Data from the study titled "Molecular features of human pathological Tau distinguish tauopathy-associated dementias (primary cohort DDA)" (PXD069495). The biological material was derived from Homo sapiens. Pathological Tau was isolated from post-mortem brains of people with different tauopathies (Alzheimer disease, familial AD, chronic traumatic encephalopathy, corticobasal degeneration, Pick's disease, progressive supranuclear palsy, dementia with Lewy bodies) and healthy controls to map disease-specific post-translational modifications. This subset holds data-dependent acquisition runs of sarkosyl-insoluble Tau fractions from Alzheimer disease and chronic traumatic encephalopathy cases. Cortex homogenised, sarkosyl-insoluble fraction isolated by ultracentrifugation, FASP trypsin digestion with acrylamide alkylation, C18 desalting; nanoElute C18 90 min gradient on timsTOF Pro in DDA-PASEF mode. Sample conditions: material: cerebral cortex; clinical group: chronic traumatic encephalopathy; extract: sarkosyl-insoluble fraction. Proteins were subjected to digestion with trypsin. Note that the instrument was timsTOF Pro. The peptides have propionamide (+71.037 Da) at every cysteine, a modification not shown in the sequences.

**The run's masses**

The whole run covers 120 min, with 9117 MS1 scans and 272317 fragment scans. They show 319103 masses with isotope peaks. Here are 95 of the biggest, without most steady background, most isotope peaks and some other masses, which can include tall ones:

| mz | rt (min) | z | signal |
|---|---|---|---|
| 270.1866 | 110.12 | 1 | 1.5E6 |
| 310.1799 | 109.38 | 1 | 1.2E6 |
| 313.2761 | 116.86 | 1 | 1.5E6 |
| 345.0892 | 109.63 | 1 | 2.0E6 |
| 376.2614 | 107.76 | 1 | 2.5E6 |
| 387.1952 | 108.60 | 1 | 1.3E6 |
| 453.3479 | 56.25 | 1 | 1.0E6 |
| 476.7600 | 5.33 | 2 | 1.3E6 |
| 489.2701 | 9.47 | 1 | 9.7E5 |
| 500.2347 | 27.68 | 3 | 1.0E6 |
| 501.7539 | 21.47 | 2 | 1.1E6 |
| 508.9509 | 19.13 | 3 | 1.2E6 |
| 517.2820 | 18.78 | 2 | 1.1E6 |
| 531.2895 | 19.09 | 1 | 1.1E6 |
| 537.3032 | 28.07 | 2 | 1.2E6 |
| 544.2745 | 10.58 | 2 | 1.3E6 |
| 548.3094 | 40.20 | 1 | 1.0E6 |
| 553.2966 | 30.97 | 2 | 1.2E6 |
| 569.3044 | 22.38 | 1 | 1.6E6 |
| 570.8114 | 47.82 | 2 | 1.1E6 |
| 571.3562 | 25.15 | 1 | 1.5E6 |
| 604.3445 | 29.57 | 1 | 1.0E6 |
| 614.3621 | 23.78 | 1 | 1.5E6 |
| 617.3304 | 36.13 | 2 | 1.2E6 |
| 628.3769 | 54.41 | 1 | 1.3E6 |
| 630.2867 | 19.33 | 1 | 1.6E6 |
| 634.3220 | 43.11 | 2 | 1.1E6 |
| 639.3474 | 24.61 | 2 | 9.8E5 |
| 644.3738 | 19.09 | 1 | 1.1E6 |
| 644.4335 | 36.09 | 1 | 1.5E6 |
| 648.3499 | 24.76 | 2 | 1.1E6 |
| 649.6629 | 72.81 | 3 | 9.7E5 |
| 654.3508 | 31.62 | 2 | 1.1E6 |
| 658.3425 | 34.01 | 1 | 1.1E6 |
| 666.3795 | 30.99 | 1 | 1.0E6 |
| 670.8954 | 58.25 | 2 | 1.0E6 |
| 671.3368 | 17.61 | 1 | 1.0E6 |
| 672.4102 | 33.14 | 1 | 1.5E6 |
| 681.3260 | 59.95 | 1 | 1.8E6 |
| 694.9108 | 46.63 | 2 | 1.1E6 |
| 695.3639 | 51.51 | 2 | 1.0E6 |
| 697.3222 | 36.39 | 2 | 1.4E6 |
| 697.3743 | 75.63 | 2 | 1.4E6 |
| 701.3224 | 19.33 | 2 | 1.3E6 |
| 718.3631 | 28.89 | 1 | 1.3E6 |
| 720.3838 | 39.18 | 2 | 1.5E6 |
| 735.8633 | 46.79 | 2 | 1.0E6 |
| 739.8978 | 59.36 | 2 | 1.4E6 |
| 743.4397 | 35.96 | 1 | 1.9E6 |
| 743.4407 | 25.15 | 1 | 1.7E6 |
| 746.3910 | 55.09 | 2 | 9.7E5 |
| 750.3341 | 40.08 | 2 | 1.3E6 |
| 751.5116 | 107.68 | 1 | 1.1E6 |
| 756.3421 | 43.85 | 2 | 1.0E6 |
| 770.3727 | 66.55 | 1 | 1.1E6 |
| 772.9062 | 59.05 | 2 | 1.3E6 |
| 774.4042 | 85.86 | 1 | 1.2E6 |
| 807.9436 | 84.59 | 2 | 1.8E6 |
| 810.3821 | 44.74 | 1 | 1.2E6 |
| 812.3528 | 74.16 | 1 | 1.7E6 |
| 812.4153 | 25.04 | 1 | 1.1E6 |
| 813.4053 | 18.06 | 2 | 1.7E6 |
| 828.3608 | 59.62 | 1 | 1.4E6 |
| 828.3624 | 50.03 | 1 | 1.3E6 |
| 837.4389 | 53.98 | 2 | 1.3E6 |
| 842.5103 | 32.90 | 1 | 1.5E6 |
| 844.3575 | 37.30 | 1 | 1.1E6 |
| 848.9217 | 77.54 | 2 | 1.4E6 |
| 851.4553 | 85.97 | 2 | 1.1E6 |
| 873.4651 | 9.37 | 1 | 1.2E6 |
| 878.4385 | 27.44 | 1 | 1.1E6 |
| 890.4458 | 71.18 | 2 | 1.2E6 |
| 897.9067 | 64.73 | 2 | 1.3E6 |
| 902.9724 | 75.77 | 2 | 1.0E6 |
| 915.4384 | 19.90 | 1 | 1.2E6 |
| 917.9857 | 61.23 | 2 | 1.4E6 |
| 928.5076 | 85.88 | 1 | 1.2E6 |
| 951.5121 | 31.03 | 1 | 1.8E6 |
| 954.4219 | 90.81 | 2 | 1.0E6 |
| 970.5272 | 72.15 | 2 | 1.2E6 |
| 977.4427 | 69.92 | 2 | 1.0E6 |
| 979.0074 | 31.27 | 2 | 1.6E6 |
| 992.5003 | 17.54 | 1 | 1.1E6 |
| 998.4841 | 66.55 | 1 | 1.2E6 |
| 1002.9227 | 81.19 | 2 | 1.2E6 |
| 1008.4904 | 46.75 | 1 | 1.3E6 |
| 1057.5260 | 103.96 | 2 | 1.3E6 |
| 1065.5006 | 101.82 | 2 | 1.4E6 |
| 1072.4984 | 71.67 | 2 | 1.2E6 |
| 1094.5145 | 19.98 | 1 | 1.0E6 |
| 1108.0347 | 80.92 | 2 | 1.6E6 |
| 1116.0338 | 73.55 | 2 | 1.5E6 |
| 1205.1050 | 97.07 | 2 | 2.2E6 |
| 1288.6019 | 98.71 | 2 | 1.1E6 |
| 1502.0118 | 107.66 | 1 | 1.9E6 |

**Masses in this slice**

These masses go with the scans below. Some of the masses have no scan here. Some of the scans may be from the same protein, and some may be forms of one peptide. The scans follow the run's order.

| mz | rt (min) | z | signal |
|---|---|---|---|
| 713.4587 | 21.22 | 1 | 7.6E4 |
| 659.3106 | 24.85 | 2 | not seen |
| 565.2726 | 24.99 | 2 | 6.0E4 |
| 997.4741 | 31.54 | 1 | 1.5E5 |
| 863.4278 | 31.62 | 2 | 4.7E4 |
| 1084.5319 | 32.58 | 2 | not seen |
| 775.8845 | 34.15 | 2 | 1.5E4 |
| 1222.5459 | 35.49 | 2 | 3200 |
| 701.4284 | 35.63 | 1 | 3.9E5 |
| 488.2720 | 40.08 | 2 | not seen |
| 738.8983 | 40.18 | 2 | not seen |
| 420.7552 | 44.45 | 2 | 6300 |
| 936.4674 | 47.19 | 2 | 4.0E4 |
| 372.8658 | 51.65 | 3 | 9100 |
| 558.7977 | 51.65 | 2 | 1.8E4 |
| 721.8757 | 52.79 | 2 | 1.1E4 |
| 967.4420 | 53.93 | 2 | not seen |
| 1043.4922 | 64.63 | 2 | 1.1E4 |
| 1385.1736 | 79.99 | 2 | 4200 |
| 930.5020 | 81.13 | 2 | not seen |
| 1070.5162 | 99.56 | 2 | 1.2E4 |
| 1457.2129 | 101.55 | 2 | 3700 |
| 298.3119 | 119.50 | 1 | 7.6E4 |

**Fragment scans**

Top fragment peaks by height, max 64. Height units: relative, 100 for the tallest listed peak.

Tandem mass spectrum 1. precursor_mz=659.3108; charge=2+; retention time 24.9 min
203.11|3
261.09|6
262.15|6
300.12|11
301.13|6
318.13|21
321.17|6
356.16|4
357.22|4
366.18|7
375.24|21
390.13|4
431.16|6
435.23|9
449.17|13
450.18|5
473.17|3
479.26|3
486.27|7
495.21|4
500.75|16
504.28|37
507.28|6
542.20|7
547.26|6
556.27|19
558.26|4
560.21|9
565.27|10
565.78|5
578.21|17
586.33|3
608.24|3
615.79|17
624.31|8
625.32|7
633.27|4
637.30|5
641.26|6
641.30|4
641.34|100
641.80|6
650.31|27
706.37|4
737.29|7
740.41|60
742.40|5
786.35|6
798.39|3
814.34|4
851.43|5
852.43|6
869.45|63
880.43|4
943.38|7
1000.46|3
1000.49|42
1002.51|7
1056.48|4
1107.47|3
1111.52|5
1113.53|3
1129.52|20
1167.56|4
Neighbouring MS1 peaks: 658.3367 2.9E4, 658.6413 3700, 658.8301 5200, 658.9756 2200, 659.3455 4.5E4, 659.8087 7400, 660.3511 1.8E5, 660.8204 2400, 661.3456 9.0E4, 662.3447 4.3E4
What each peak is: internal EM = 261.09 | y(2) = 262.15 | b(3)-H2O = 300.12 | b(3) = 318.13 | y(5)++ = 321.17 | y(3)-H2O = 357.22 | internal EVH = 366.18 | y(3) = 375.24 | internal EME = 390.13 | b(4)-H2O = 431.16 | y(7)++ = 435.23 | b(4) = 449.17 | internal VHEL = 479.26 | y(4)-H2O = 486.27 | y(8)++ = 500.75 | y(4) = 504.28 | y(9)-H2O++ = 556.27 | b(5)-H2O = 560.21 | y(9)++ = 565.27 | b(5) = 578.21 | y(10)++ = 615.79 | y(5)-NH3 = 624.31 | y(5) = 641.34 | precursor-H2O++ = 650.31 | y(6) = 740.41 | a(7) = 786.35 | b(7) = 814.34 | y(7)-H2O = 851.43 | y(7)-NH3 = 852.43 | y(7) = 869.45 | b(8) = 943.38 | y(8) = 1000.49 | b(9) = 1056.48 | y(9)-H2O = 1111.52 | y(9) = 1129.52
Sequence: STEMEVHELSR (99%)

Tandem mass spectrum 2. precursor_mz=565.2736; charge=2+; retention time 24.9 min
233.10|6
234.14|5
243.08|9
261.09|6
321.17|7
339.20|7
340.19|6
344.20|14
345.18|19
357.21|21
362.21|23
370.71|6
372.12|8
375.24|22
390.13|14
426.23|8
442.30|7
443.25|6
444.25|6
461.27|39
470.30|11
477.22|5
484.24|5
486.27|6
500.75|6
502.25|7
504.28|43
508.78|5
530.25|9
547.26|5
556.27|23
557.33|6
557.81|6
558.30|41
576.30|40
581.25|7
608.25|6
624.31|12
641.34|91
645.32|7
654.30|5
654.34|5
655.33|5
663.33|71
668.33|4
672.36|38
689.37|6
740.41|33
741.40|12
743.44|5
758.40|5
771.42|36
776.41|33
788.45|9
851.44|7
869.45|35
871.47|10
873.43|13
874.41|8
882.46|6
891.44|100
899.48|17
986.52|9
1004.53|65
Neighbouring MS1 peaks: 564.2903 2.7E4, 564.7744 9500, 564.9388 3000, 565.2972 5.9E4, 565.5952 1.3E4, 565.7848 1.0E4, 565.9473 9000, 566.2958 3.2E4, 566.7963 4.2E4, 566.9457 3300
Compared with scan 1, this peptide measures about 188.07 Da lighter. The peaks in common include that scan's y(3), y(4), y(5), y(5)++, y(6), y(7) and y(8)++. Moved by the same mass: scan 1's b(4) to 261.09 (b(2) here), b(5) to 390.13 (b(3) here).
What each peak is: a(2) = 233.10 | b(2)-H2O = 243.08 | b(2) = 261.09 | y(5)++ = 321.17 | y(6)++ = 370.71 | b(3)-H2O = 372.12 | y(3) = 375.24 | b(3) = 390.13 | y(4)-H2O = 486.27 | y(8)++ = 500.75 | y(4) = 504.28 | precursor-H2O++ = 556.27 | b(5)-H2O = 608.25 | y(5)-NH3 = 624.31 | y(5) = 641.34 | y(6) = 740.41 | y(7)-H2O = 851.44 | y(7) = 869.45
Sequence: EMEVHELSR (99%)

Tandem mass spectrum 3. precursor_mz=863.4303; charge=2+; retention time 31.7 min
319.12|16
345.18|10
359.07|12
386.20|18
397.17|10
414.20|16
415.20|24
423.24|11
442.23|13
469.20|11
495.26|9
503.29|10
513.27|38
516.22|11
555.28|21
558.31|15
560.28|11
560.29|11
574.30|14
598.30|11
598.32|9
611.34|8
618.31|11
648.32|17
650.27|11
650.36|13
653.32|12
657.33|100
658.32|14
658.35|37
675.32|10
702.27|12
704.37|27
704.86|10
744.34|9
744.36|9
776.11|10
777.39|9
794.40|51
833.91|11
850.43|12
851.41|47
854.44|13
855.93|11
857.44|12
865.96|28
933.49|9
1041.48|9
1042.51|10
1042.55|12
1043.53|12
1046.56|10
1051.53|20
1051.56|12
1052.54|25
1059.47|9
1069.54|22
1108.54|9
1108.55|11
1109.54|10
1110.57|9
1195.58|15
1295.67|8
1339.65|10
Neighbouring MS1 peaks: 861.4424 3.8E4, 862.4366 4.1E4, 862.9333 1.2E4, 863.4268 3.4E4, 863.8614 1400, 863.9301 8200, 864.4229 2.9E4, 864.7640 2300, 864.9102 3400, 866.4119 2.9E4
What each peak is: b(4) = 319.12 | b(5)-H2O = 414.20 | b(6)-H2O = 513.27 | y(6) = 560.28 | y(13)++ = 598.30 | b(7) = 618.31 | y(7) = 657.33 | b(8) = 675.32 | y(15)++ = 704.37 | b(9)-H2O = 744.36 | y(8) = 794.40 | y(9) = 851.41 | b(10)-H2O = 857.44 | y(11) = 1051.53 | y(11) isotope = 1052.54 | b(12) = 1069.54 | y(12) = 1108.55 | y(13) = 1195.58
Sequence: SSGSIVSGSLGHPGDAAAR (90%)

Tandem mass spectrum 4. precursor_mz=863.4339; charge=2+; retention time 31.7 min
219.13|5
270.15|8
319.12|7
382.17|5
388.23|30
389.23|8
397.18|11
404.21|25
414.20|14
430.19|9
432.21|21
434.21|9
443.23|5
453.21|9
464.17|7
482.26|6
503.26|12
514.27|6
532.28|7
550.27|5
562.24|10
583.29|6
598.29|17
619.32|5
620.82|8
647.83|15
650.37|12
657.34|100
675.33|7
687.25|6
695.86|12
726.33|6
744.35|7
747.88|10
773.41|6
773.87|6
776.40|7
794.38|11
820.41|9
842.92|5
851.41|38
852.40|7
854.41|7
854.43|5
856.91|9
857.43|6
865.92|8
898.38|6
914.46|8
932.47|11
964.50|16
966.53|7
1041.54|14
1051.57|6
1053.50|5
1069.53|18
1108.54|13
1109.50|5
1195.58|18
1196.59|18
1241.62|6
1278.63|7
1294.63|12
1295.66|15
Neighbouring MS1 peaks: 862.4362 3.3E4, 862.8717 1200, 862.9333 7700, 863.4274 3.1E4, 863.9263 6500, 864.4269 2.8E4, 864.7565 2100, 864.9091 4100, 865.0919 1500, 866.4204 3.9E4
The same precursor as scan 3 and at about the same time. The peaks in common include that scan's b(8), b(12), y(7), y(8), y(9), y(12), y(13) and y(13)++.
What each peak is: b(4) = 319.12 | y(4) = 388.23 | a(5) = 404.21 | b(5)-H2O = 414.20 | b(5) = 432.21 | y(5) = 503.26 | y(13)++ = 598.29 | y(14)++ = 647.83 | y(7) = 657.34 | b(8) = 675.33 | y(15)-NH3++ = 695.86 | b(9)-H2O = 744.35 | y(16)++ = 747.88 | y(17)++ = 776.40 | y(8) = 794.38 | y(9) = 851.41 | precursor-H2O++ = 854.43 | b(10)-H2O = 857.43 | b(11)-H2O = 914.46 | b(11) = 932.47 | y(10) = 964.50 | a(12) = 1041.54 | b(12) = 1069.53 | y(12) = 1108.54 | y(13) = 1195.58 | y(13) isotope = 1196.59 | y(14) = 1294.63
Sequence: SSGSIVSGSLGHPGDAAAR (99%)

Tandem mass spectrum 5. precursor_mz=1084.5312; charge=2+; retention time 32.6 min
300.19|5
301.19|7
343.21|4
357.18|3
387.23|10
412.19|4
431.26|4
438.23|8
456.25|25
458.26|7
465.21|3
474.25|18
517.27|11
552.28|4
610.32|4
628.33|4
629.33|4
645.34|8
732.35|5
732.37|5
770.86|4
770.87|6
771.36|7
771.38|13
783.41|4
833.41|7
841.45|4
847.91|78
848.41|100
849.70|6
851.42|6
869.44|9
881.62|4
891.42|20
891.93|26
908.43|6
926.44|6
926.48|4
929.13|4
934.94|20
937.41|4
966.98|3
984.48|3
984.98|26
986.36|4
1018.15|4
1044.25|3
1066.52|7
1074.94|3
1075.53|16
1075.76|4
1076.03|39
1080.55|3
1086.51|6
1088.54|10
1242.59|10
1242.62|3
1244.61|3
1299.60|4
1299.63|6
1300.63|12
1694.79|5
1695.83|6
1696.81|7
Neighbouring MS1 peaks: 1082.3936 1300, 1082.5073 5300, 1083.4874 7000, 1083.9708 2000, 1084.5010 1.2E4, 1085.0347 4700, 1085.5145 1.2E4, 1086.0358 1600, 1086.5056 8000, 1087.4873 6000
What each peak is: b(3) = 300.19 | y(3) = 343.21 | internal PGTT = 357.18 | b(4) = 387.23 | b(5)-H2O = 456.25 | b(5) = 474.25 | y(5) = 517.27 | b(7)-H2O = 610.32 | b(7) = 628.33 | y(7) = 645.34 | y(8) = 732.37 | y(18)++ = 770.87 | y(9) = 833.41 | y(20)++ = 847.91 | y(20)++ isotope = 848.41 | b(10)-H2O = 851.42 | b(10) = 869.44 | y(21)++ = 891.42 | y(21)++ isotope = 891.93 | y(22)-NH3++ = 926.44 | y(22)++ = 934.94 | y(23)++ = 984.48 | precursor-H2O++ = 1075.53 | precursor-NH3++ = 1076.03 | b(13) = 1080.55 | y(12) = 1088.54 | y(14) = 1242.62 | y(15) = 1299.63 | y(20) = 1694.79
Sequence: TVVSSPGPGSGPGPGTTSGASSPAR (99%)

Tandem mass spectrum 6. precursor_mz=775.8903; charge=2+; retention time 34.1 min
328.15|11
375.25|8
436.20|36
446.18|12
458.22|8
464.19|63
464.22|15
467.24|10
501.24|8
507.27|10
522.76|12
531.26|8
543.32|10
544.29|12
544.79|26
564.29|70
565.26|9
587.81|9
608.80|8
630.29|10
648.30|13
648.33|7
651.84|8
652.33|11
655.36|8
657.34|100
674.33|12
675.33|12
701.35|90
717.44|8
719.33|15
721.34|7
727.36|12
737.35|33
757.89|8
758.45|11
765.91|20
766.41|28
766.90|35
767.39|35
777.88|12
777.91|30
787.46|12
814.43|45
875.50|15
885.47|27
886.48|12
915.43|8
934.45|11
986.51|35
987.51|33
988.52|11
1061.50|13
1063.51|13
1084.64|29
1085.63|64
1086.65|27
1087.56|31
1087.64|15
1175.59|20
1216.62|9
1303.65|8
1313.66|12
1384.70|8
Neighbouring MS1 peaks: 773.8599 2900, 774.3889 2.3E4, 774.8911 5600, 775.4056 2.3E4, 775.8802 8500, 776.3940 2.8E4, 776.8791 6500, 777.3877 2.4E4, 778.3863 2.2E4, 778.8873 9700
What each peak is: none made
Sequence: no reliable match

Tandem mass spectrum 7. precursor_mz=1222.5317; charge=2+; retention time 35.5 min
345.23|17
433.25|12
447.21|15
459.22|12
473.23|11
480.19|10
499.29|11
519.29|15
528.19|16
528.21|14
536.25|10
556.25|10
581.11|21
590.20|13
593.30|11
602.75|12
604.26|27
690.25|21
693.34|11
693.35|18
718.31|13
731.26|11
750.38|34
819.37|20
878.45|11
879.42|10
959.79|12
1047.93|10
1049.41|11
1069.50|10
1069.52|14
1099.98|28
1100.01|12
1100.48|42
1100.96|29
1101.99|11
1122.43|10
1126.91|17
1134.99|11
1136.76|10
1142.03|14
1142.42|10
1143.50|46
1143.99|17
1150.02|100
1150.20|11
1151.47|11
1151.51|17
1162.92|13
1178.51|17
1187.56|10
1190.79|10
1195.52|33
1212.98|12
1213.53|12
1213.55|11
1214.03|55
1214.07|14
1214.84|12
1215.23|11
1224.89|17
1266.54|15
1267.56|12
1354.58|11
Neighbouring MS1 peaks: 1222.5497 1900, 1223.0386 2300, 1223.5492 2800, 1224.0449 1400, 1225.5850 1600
What each peak is: y(3) = 345.23 | y(5) = 519.29 | y(7) = 693.35 | b(7) = 718.31 | y(8) = 750.38 | b(8) = 819.37 | y(9) = 879.42 | y(24)++ = 1099.98 | y(24)++ isotope = 1100.48 | y(25)-NH3++ = 1134.99 | y(25)++ = 1143.50 | b(13) = 1178.51 | y(13) = 1195.52 | precursor-H2O++ = 1213.53 | precursor-NH3++ = 1214.03 | y(14) = 1266.54
Sequence: SASPNFNTSGGASAGGSDEGSSSSLGR (90%)

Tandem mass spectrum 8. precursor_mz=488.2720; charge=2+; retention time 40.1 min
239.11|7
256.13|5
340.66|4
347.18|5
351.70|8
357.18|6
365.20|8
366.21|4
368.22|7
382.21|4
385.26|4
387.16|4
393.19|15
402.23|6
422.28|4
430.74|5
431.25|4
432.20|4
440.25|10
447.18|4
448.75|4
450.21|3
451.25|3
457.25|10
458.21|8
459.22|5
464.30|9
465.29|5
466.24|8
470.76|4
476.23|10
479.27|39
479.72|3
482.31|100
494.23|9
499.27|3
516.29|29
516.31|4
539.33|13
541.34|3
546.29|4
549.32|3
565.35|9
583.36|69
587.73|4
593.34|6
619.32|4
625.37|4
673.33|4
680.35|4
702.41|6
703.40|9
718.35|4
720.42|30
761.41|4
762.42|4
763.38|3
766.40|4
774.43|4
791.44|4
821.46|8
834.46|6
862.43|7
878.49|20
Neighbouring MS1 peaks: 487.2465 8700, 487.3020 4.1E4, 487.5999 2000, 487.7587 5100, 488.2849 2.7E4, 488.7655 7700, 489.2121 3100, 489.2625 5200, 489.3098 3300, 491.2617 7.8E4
What each peak is: internal TH = 239.11 | b(3) = 256.13 | y(6)-H2O++ = 351.70 | a(4) = 365.20 | y(3)-NH3 = 368.22 | y(3) = 385.26 | b(4) = 393.19 | y(7)-H2O++ = 402.23 | y(8)-H2O++ = 430.74 | y(4)-H2O = 464.30 | y(4)-NH3 = 465.29 | a(5) = 466.24 | b(5)-H2O = 476.23 | precursor-H2O++ = 479.27 | y(4) = 482.31 | b(5) = 494.23 | y(5)-H2O = 565.35 | y(5) = 583.36 | y(6)-H2O = 702.41 | y(6)-NH3 = 703.40 | y(6) = 720.42 | y(7) = 821.46 | y(8) = 878.49
Sequence: PGTHTPPIR (99%)

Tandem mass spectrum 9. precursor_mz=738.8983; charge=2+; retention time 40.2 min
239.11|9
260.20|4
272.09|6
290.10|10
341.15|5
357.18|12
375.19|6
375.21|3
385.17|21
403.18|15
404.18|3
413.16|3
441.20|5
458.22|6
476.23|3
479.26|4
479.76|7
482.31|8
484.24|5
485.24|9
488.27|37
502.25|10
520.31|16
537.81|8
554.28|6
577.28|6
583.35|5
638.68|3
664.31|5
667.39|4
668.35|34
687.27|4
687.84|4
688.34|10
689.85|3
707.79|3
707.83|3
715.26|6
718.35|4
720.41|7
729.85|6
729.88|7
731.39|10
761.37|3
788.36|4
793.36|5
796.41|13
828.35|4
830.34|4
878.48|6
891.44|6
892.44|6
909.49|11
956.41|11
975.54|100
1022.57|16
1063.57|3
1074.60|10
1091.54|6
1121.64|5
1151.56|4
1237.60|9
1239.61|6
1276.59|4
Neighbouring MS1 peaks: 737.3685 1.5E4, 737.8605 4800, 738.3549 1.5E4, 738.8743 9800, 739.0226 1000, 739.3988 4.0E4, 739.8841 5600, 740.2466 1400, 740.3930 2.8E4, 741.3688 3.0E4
Compared with scan 8, the neutral mass is about 501.25 Da heavier. The peaks in common include scan 8's y(4), y(5), y(6) and y(8).
What each peak is: internal TH = 239.11 | b(3)-H2O = 272.09 | b(3) = 290.10 | b(4)-H2O = 385.17 | b(4) = 403.18 | y(9)-H2O++ = 479.26 | y(9)-NH3++ = 479.76 | y(4) = 482.31 | b(5)-H2O = 484.24 | y(9)++ = 488.27 | b(5) = 502.25 | y(10)++ = 537.81 | y(5) = 583.35 | y(6) = 720.41 | precursor-H2O++ = 729.88 | y(8) = 878.48 | y(9) = 975.54 | y(10) = 1074.60
Sequence: SDSLVPGTHTPPIR (99%)

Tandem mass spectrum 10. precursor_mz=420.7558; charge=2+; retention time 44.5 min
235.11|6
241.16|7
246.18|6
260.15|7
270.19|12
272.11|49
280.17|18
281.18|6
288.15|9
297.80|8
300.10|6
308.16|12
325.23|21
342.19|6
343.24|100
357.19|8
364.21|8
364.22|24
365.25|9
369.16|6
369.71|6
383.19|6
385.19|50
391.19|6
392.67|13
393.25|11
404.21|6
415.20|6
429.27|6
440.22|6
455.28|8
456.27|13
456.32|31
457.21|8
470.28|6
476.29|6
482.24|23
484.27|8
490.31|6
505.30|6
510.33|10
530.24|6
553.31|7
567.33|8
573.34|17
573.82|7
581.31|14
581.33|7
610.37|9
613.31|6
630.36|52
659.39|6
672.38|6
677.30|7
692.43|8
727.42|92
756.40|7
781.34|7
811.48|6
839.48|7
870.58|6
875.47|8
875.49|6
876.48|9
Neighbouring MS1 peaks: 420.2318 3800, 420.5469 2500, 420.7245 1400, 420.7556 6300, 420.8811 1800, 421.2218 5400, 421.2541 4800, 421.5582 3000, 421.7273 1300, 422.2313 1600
What each peak is: y(2) = 246.18 | y(3) = 343.24 | a(3) = 357.19 | y(6)++ = 364.21 | b(3) = 385.19 | y(4) = 456.32 | internal PCLP = 482.24 | internal PCLPV = 581.31 | y(5) = 630.36 | y(6) = 727.42
Sequence: LPCLPVK (95%)

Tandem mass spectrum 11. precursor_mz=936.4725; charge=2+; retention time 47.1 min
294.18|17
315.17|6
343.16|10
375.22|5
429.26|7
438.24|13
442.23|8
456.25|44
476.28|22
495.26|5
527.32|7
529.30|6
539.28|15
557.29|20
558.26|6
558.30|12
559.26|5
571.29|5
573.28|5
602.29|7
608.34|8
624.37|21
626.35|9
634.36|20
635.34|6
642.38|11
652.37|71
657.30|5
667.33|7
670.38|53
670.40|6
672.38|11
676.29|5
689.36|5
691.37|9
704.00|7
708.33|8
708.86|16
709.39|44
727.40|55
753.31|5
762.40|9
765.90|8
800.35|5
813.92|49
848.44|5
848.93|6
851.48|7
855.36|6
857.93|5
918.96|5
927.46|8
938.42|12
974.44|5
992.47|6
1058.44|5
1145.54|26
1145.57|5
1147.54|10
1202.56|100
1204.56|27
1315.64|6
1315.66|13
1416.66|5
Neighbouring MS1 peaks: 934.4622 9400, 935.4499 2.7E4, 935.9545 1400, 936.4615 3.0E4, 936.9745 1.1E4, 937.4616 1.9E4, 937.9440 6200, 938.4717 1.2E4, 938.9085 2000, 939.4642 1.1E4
What each peak is: b(4) = 343.16 | y(3) = 375.22 | b(5)-H2O = 438.24 | b(5) = 456.25 | y(4) = 476.28 | y(5)-H2O = 529.30 | b(6)-H2O = 539.28 | b(6) = 557.29 | y(11)++ = 573.28 | a(7) = 642.38 | b(7)-H2O = 652.37 | b(7) = 670.38 | y(14)++ = 708.86 | b(8)-H2O = 709.39 | b(8) = 727.40 | y(7) = 762.40 | y(16)++ = 813.92 | y(17)-H2O++ = 848.44 | y(17)-NH3++ = 848.93 | precursor-H2O++ = 927.46 | y(9)-NH3 = 974.44 | y(11) = 1145.54 | y(12) = 1202.56 | y(13) = 1315.64
Sequence: TGSPLTIGPGNDQSATEVK (99%)

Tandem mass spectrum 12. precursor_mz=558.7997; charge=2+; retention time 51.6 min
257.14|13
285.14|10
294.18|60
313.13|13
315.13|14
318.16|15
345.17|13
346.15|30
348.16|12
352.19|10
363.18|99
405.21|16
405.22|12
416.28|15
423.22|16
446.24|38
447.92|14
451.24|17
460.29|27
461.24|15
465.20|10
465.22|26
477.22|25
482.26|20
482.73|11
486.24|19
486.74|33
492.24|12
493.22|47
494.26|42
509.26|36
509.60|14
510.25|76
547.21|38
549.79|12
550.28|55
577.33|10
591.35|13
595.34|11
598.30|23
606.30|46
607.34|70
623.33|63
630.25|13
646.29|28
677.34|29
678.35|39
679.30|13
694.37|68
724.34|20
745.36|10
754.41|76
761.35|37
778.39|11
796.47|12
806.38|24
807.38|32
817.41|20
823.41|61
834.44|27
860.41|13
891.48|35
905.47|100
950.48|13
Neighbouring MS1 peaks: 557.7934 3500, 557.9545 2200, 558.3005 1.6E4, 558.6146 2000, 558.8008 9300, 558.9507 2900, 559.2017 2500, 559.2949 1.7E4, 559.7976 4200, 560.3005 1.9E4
What each peak is: y(2) = 294.18 | y(7)++ = 405.21 | y(3) = 423.22 | y(4)-NH3 = 493.22 | b(5) = 494.26 | y(4) = 510.25 | precursor-H2O++ = 549.79 | precursor-NH3++ = 550.28 | y(5)-NH3 = 606.30 | b(6) = 607.34 | y(5) = 623.33 | b(7) = 694.37 | b(8) = 823.41
Sequence: PLPADLSEFK (95%)

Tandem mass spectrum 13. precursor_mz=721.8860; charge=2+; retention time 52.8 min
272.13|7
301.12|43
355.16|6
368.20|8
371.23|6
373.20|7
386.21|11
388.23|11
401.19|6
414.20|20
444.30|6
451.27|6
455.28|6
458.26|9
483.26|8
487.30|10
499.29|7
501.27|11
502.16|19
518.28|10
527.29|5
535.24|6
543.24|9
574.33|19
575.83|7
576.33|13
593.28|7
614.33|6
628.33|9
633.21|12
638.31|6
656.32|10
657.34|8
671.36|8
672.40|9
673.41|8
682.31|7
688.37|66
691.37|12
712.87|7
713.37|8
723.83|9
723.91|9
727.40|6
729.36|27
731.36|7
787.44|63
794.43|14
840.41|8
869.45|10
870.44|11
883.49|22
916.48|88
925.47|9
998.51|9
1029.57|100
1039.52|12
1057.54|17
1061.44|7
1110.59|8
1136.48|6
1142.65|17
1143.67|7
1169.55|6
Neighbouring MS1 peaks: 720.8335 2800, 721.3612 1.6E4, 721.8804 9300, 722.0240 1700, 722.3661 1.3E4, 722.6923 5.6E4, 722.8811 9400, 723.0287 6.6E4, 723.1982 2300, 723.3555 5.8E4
What each peak is: b(3) = 301.12 | a(4) = 386.21 | y(3) = 388.23 | b(4) = 414.20 | y(4) = 487.30 | a(5) = 499.29 | b(5) = 527.29 | y(5) = 574.33 | a(6) = 628.33 | b(6)-H2O = 638.31 | b(6) = 656.32 | y(6)-NH3 = 671.36 | y(6) = 688.37 | precursor-H2O++ = 712.87 | precursor-NH3++ = 713.37 | y(7) = 787.44 | y(8) = 916.48 | y(9) = 1029.57 | y(10) = 1142.65
Sequence: GDQILEVNSVNVR (99%)
Likely also present: EM[Oxidation]ENMYIEELK/2 at m/z 722.82, with y(4) = 518.28 | y(6) = 794.43 | y(7) = 925.47 | y(8) = 1039.52

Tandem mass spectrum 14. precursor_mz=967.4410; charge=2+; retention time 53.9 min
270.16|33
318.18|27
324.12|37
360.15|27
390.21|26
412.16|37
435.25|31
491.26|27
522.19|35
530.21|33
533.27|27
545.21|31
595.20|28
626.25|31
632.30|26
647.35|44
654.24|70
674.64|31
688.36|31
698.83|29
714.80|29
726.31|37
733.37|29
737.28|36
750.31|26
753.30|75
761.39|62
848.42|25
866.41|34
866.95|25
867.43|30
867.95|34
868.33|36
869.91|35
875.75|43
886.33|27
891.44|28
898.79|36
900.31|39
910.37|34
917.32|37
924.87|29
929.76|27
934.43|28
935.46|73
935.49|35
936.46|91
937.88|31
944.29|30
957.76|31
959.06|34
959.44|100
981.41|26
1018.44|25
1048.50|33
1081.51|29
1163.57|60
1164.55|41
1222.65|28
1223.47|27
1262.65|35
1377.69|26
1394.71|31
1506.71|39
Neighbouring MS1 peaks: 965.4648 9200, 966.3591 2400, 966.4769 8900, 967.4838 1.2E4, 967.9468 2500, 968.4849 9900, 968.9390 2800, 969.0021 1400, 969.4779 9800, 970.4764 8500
What each peak is: b(3)-NH3 = 324.12 | y(3) = 390.21 | y(4) = 491.26 | y(6) = 647.35 | b(6)-H2O = 654.24 | b(7)-H2O = 753.30 | y(8) = 761.39 | y(9) = 848.42 | b(8)-H2O = 868.33 | b(8) = 886.33 | y(10) = 935.46 | b(9)-H2O = 981.41 | y(12) = 1163.57 | y(13) = 1262.65 | y(14) = 1377.69 | y(15) = 1506.71
Sequence: EPNSEN[Deamidated]VDISSGGGVTGWK (75%) or EPN[Deamidated]SENVDISSGGGVTGWK (20%)

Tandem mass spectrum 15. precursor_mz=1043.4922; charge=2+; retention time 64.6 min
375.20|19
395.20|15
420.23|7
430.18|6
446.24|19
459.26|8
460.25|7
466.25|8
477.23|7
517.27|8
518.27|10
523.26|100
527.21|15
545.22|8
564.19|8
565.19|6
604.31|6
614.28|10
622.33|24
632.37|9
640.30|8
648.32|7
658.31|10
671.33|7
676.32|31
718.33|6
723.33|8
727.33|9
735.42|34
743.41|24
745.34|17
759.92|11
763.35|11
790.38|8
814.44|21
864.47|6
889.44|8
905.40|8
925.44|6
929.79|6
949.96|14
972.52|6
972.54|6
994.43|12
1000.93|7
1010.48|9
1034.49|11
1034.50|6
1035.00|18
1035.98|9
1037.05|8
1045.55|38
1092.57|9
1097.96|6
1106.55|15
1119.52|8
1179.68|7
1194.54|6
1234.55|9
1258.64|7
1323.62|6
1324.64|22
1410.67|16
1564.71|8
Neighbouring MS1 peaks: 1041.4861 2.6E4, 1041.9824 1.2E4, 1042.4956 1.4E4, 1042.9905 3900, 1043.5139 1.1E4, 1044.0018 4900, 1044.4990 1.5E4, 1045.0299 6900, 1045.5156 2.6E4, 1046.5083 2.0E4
What each peak is: y(3) = 395.20 | y(4) = 466.25 | y(5) = 523.26 | b(6)-H2O = 545.22 | y(6) = 622.33 | a(7) = 648.32 | b(7)-H2O = 658.31 | b(7) = 676.32 | y(7) = 735.42 | b(8)-H2O = 745.34 | b(8) = 763.35 | y(8) = 864.47 | b(10) = 994.43 | precursor-H2O++ = 1034.49 | precursor-NH3++ = 1035.00 | y(10) = 1092.57 | y(12) = 1323.62 | y(13) = 1410.67
Sequence: TSEGSTLSGCDIELVGAGYR (90%)

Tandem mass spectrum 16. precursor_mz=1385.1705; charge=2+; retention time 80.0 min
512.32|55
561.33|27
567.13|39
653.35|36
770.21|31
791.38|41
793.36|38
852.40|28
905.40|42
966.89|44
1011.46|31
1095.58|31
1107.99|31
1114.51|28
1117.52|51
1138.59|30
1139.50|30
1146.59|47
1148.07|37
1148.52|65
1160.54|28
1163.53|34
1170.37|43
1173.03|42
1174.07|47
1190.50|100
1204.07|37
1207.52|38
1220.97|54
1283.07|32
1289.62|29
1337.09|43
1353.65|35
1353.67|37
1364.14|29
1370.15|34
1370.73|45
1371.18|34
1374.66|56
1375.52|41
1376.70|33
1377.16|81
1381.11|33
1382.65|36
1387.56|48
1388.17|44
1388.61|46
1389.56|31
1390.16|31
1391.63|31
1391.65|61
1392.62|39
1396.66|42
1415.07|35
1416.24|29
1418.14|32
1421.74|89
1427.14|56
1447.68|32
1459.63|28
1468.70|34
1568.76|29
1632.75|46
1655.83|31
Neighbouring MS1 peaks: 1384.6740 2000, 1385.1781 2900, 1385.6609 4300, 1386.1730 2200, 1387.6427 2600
What each peak is: b(6)-H2O = 653.35 | y(7) = 791.38 | y(8) = 905.40 | b(10) = 1138.59
Sequence: TEVLLDQPEIWGSGQ[Deamidated]PINPSM[Oxidation]ESPK (25%) or TEVLLDQPEIWGSGQPINPSM[Oxidation]ESPK with an M+1 precursor (20%) or KEM[Oxidation]HAFQCSHRGGELGISLRPDGR with an M+1 precursor (10%) or TEVLLDQPEIWGSGQPIN[Deamidated]PSM[Oxidation]ESPK (5%) or another sequence or form (40%)

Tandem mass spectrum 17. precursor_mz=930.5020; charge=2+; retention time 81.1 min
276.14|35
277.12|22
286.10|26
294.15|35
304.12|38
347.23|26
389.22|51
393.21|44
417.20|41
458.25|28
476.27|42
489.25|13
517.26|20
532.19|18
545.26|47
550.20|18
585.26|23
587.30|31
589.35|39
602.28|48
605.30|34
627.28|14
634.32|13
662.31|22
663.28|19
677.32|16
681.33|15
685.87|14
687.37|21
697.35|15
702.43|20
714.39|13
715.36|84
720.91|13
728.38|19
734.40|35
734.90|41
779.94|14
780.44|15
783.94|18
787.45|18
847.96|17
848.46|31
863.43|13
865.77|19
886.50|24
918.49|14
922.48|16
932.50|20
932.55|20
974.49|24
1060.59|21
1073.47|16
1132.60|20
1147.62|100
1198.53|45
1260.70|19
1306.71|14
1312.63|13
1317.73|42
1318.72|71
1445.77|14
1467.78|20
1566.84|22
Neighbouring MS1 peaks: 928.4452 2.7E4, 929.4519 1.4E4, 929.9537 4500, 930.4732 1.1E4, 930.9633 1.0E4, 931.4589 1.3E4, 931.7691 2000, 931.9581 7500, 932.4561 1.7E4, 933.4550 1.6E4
What each peak is: b(2) = 276.14 | y(2)-NH3 = 277.12 | y(2) = 294.15 | b(3) = 389.22 | y(3) = 393.21 | b(4)-H2O = 458.25 | b(5) = 605.30 | a(6) = 634.32 | b(6) = 662.31 | y(6) = 702.43 | b(14)++ = 734.40 | b(14)++ isotope = 734.90 | b(15)++ = 783.94 | b(16)++ = 847.96 | y(16)-NH3++ = 848.46 | y(8) = 886.50 | b(9) = 974.49 | b(14) = 1467.78 | b(15) = 1566.84
Sequence: FQLSEGPSKPSPLVVQF (99%)

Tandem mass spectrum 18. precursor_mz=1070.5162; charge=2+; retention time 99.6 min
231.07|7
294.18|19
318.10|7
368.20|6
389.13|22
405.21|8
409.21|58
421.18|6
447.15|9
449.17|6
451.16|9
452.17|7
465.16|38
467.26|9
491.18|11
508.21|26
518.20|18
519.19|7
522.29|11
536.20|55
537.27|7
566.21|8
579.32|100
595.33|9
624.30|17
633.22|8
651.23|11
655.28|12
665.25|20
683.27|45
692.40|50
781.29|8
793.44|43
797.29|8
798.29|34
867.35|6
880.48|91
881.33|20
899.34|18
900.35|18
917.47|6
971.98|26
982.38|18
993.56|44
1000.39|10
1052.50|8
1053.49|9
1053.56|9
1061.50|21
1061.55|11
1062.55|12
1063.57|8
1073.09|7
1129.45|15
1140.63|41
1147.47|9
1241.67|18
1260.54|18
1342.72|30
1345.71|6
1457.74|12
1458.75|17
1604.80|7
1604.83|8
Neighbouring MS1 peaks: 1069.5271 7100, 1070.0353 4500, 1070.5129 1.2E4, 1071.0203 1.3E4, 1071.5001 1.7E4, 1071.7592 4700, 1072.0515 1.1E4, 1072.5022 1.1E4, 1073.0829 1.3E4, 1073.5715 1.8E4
What each peak is: y(2) = 294.18 | internal SDDA = 389.13 | y(3) = 409.21 | b(4)-H2O = 447.15 | internal DDAF = 449.17 | b(4) = 465.16 | a(5) = 508.21 | b(5)-H2O = 518.20 | y(4) = 522.29 | b(5) = 536.20 | y(5) = 579.32 | a(6) = 655.28 | b(6)-H2O = 665.25 | b(6) = 683.27 | y(6) = 692.40 | y(7) = 793.44 | b(7) = 798.29 | y(8) = 880.48 | b(8)-H2O = 881.33 | b(8) = 899.34 | b(8) isotope = 900.35 | b(9)-H2O = 982.38 | y(9) = 993.56 | b(9) = 1000.39 | precursor-H2O++ = 1061.50 | b(10)-H2O = 1129.45 | y(10) = 1140.63 | b(10) = 1147.47 | y(11) = 1241.67 | b(11) = 1260.54 | y(12) = 1342.72 | y(13) = 1457.74 | y(13) isotope = 1458.75 | y(14) = 1604.83
Sequence: FSDDAFN[Deamidated]TTFISTIGIDFK (99%)

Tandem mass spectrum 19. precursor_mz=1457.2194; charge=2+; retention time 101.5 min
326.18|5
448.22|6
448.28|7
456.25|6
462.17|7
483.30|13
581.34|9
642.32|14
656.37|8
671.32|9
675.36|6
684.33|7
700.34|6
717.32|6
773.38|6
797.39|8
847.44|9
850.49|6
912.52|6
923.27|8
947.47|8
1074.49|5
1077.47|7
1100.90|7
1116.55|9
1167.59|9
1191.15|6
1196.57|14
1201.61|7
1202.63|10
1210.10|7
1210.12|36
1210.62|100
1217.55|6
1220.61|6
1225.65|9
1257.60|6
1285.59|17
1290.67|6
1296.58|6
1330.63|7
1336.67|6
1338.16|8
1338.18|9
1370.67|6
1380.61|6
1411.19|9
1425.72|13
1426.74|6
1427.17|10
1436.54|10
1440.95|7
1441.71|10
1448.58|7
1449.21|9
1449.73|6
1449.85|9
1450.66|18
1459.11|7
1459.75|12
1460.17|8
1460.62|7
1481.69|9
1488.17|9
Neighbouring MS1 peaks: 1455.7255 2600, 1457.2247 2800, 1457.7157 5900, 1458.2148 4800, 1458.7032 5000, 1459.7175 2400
What each peak is: y(5) = 642.32 | b(7) = 700.34 | b(13) = 1285.59 | y(25)++ = 1336.67
Sequence: GPSPLTM[Oxidation]GAQDTLPVAAAFTETVNAYFK (60%) or another sequence or form (40%)

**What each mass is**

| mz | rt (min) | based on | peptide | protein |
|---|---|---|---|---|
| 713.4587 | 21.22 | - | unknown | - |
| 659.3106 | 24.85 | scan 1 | STEMEVHELSR | PHACTR1 |
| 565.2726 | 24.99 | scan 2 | EMEVHELSR | PHACTR1 |
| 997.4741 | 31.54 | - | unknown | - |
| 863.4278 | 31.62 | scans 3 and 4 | SSGSIVSGSLGHPGDAAAR | PDZD2 |
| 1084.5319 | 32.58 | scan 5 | TVVSSPGPGSGPGPGTTSGASSPAR | SGIP1 |
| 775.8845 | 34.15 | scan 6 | unknown | - |
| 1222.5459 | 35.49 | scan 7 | SASPNFNTSGGASAGGSDEGSSSSLGR | PDZD2 |
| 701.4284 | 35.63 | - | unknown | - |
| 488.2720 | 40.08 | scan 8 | PGTHTPPIR | PHACTR1 |
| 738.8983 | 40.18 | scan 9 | SDSLVPGTHTPPIR | PHACTR1 |
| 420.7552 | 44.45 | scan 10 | LPCLPVK | PHACTR1 |
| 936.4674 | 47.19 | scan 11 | TGSPLTIGPGNDQSATEVK | SGIP1 |
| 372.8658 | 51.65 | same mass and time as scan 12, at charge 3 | PLPADLSEFK | PARN |
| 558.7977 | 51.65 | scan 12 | PLPADLSEFK | PARN |
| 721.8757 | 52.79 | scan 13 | GDQILEVNSVNVR | PDZD2 |
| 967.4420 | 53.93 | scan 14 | EPNSEN[Deamidated]VDISSGGGVTGWK (site uncertain) | RAB10 |
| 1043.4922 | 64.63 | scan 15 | TSEGSTLSGCDIELVGAGYR | SGIP1 |
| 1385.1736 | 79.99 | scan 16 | TEVLLDQPEIWGSGQ[Deamidated]PINPSM[Oxidation]ESPK (only a guess) | SGIP1, if the peptide is right |
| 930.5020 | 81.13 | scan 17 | FQLSEGPSKPSPLVVQF | SGIP1 |
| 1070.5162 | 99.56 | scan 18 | FSDDAFN[Deamidated]TTFISTIGIDFK | RAB10 |
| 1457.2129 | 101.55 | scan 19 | GPSPLTM[Oxidation]GAQDTLPVAAAFTETVNAYFK (uncertain) | SGIP1, if the peptide is right |
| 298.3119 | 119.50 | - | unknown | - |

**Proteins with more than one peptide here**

- Scans 1, 2, 8, 9 and 10: 5 peptides of Phosphatase and actin regulator 1 (PHACTR1, Q9C0D0). These scans cover residues 95-108, 229-235 and 562-572 of its 580 residues.
- Scans 3, 4, 7 and 13: 3 peptides of PDZ domain-containing protein 2 (PDZD2, O15018). These scans cover residues 690-716, 775-787 and 2373-2391 of its 2839 residues.
- Scans 5, 11, 15 and 17: 4 peptides of SH3-containing GRB2-like protein 3-interacting protein 1 (SGIP1, Q9BQI5). These scans cover residues 263-281, 421-445 and 775-811 of its 828 residues. Scans 16 and 19 may belong here too.
- Scans 14 and 18: 2 peptides of Ras-related protein Rab-10 (RAB10, P61026). These scans cover residues 29-47 and 178-196 of its 200 residues.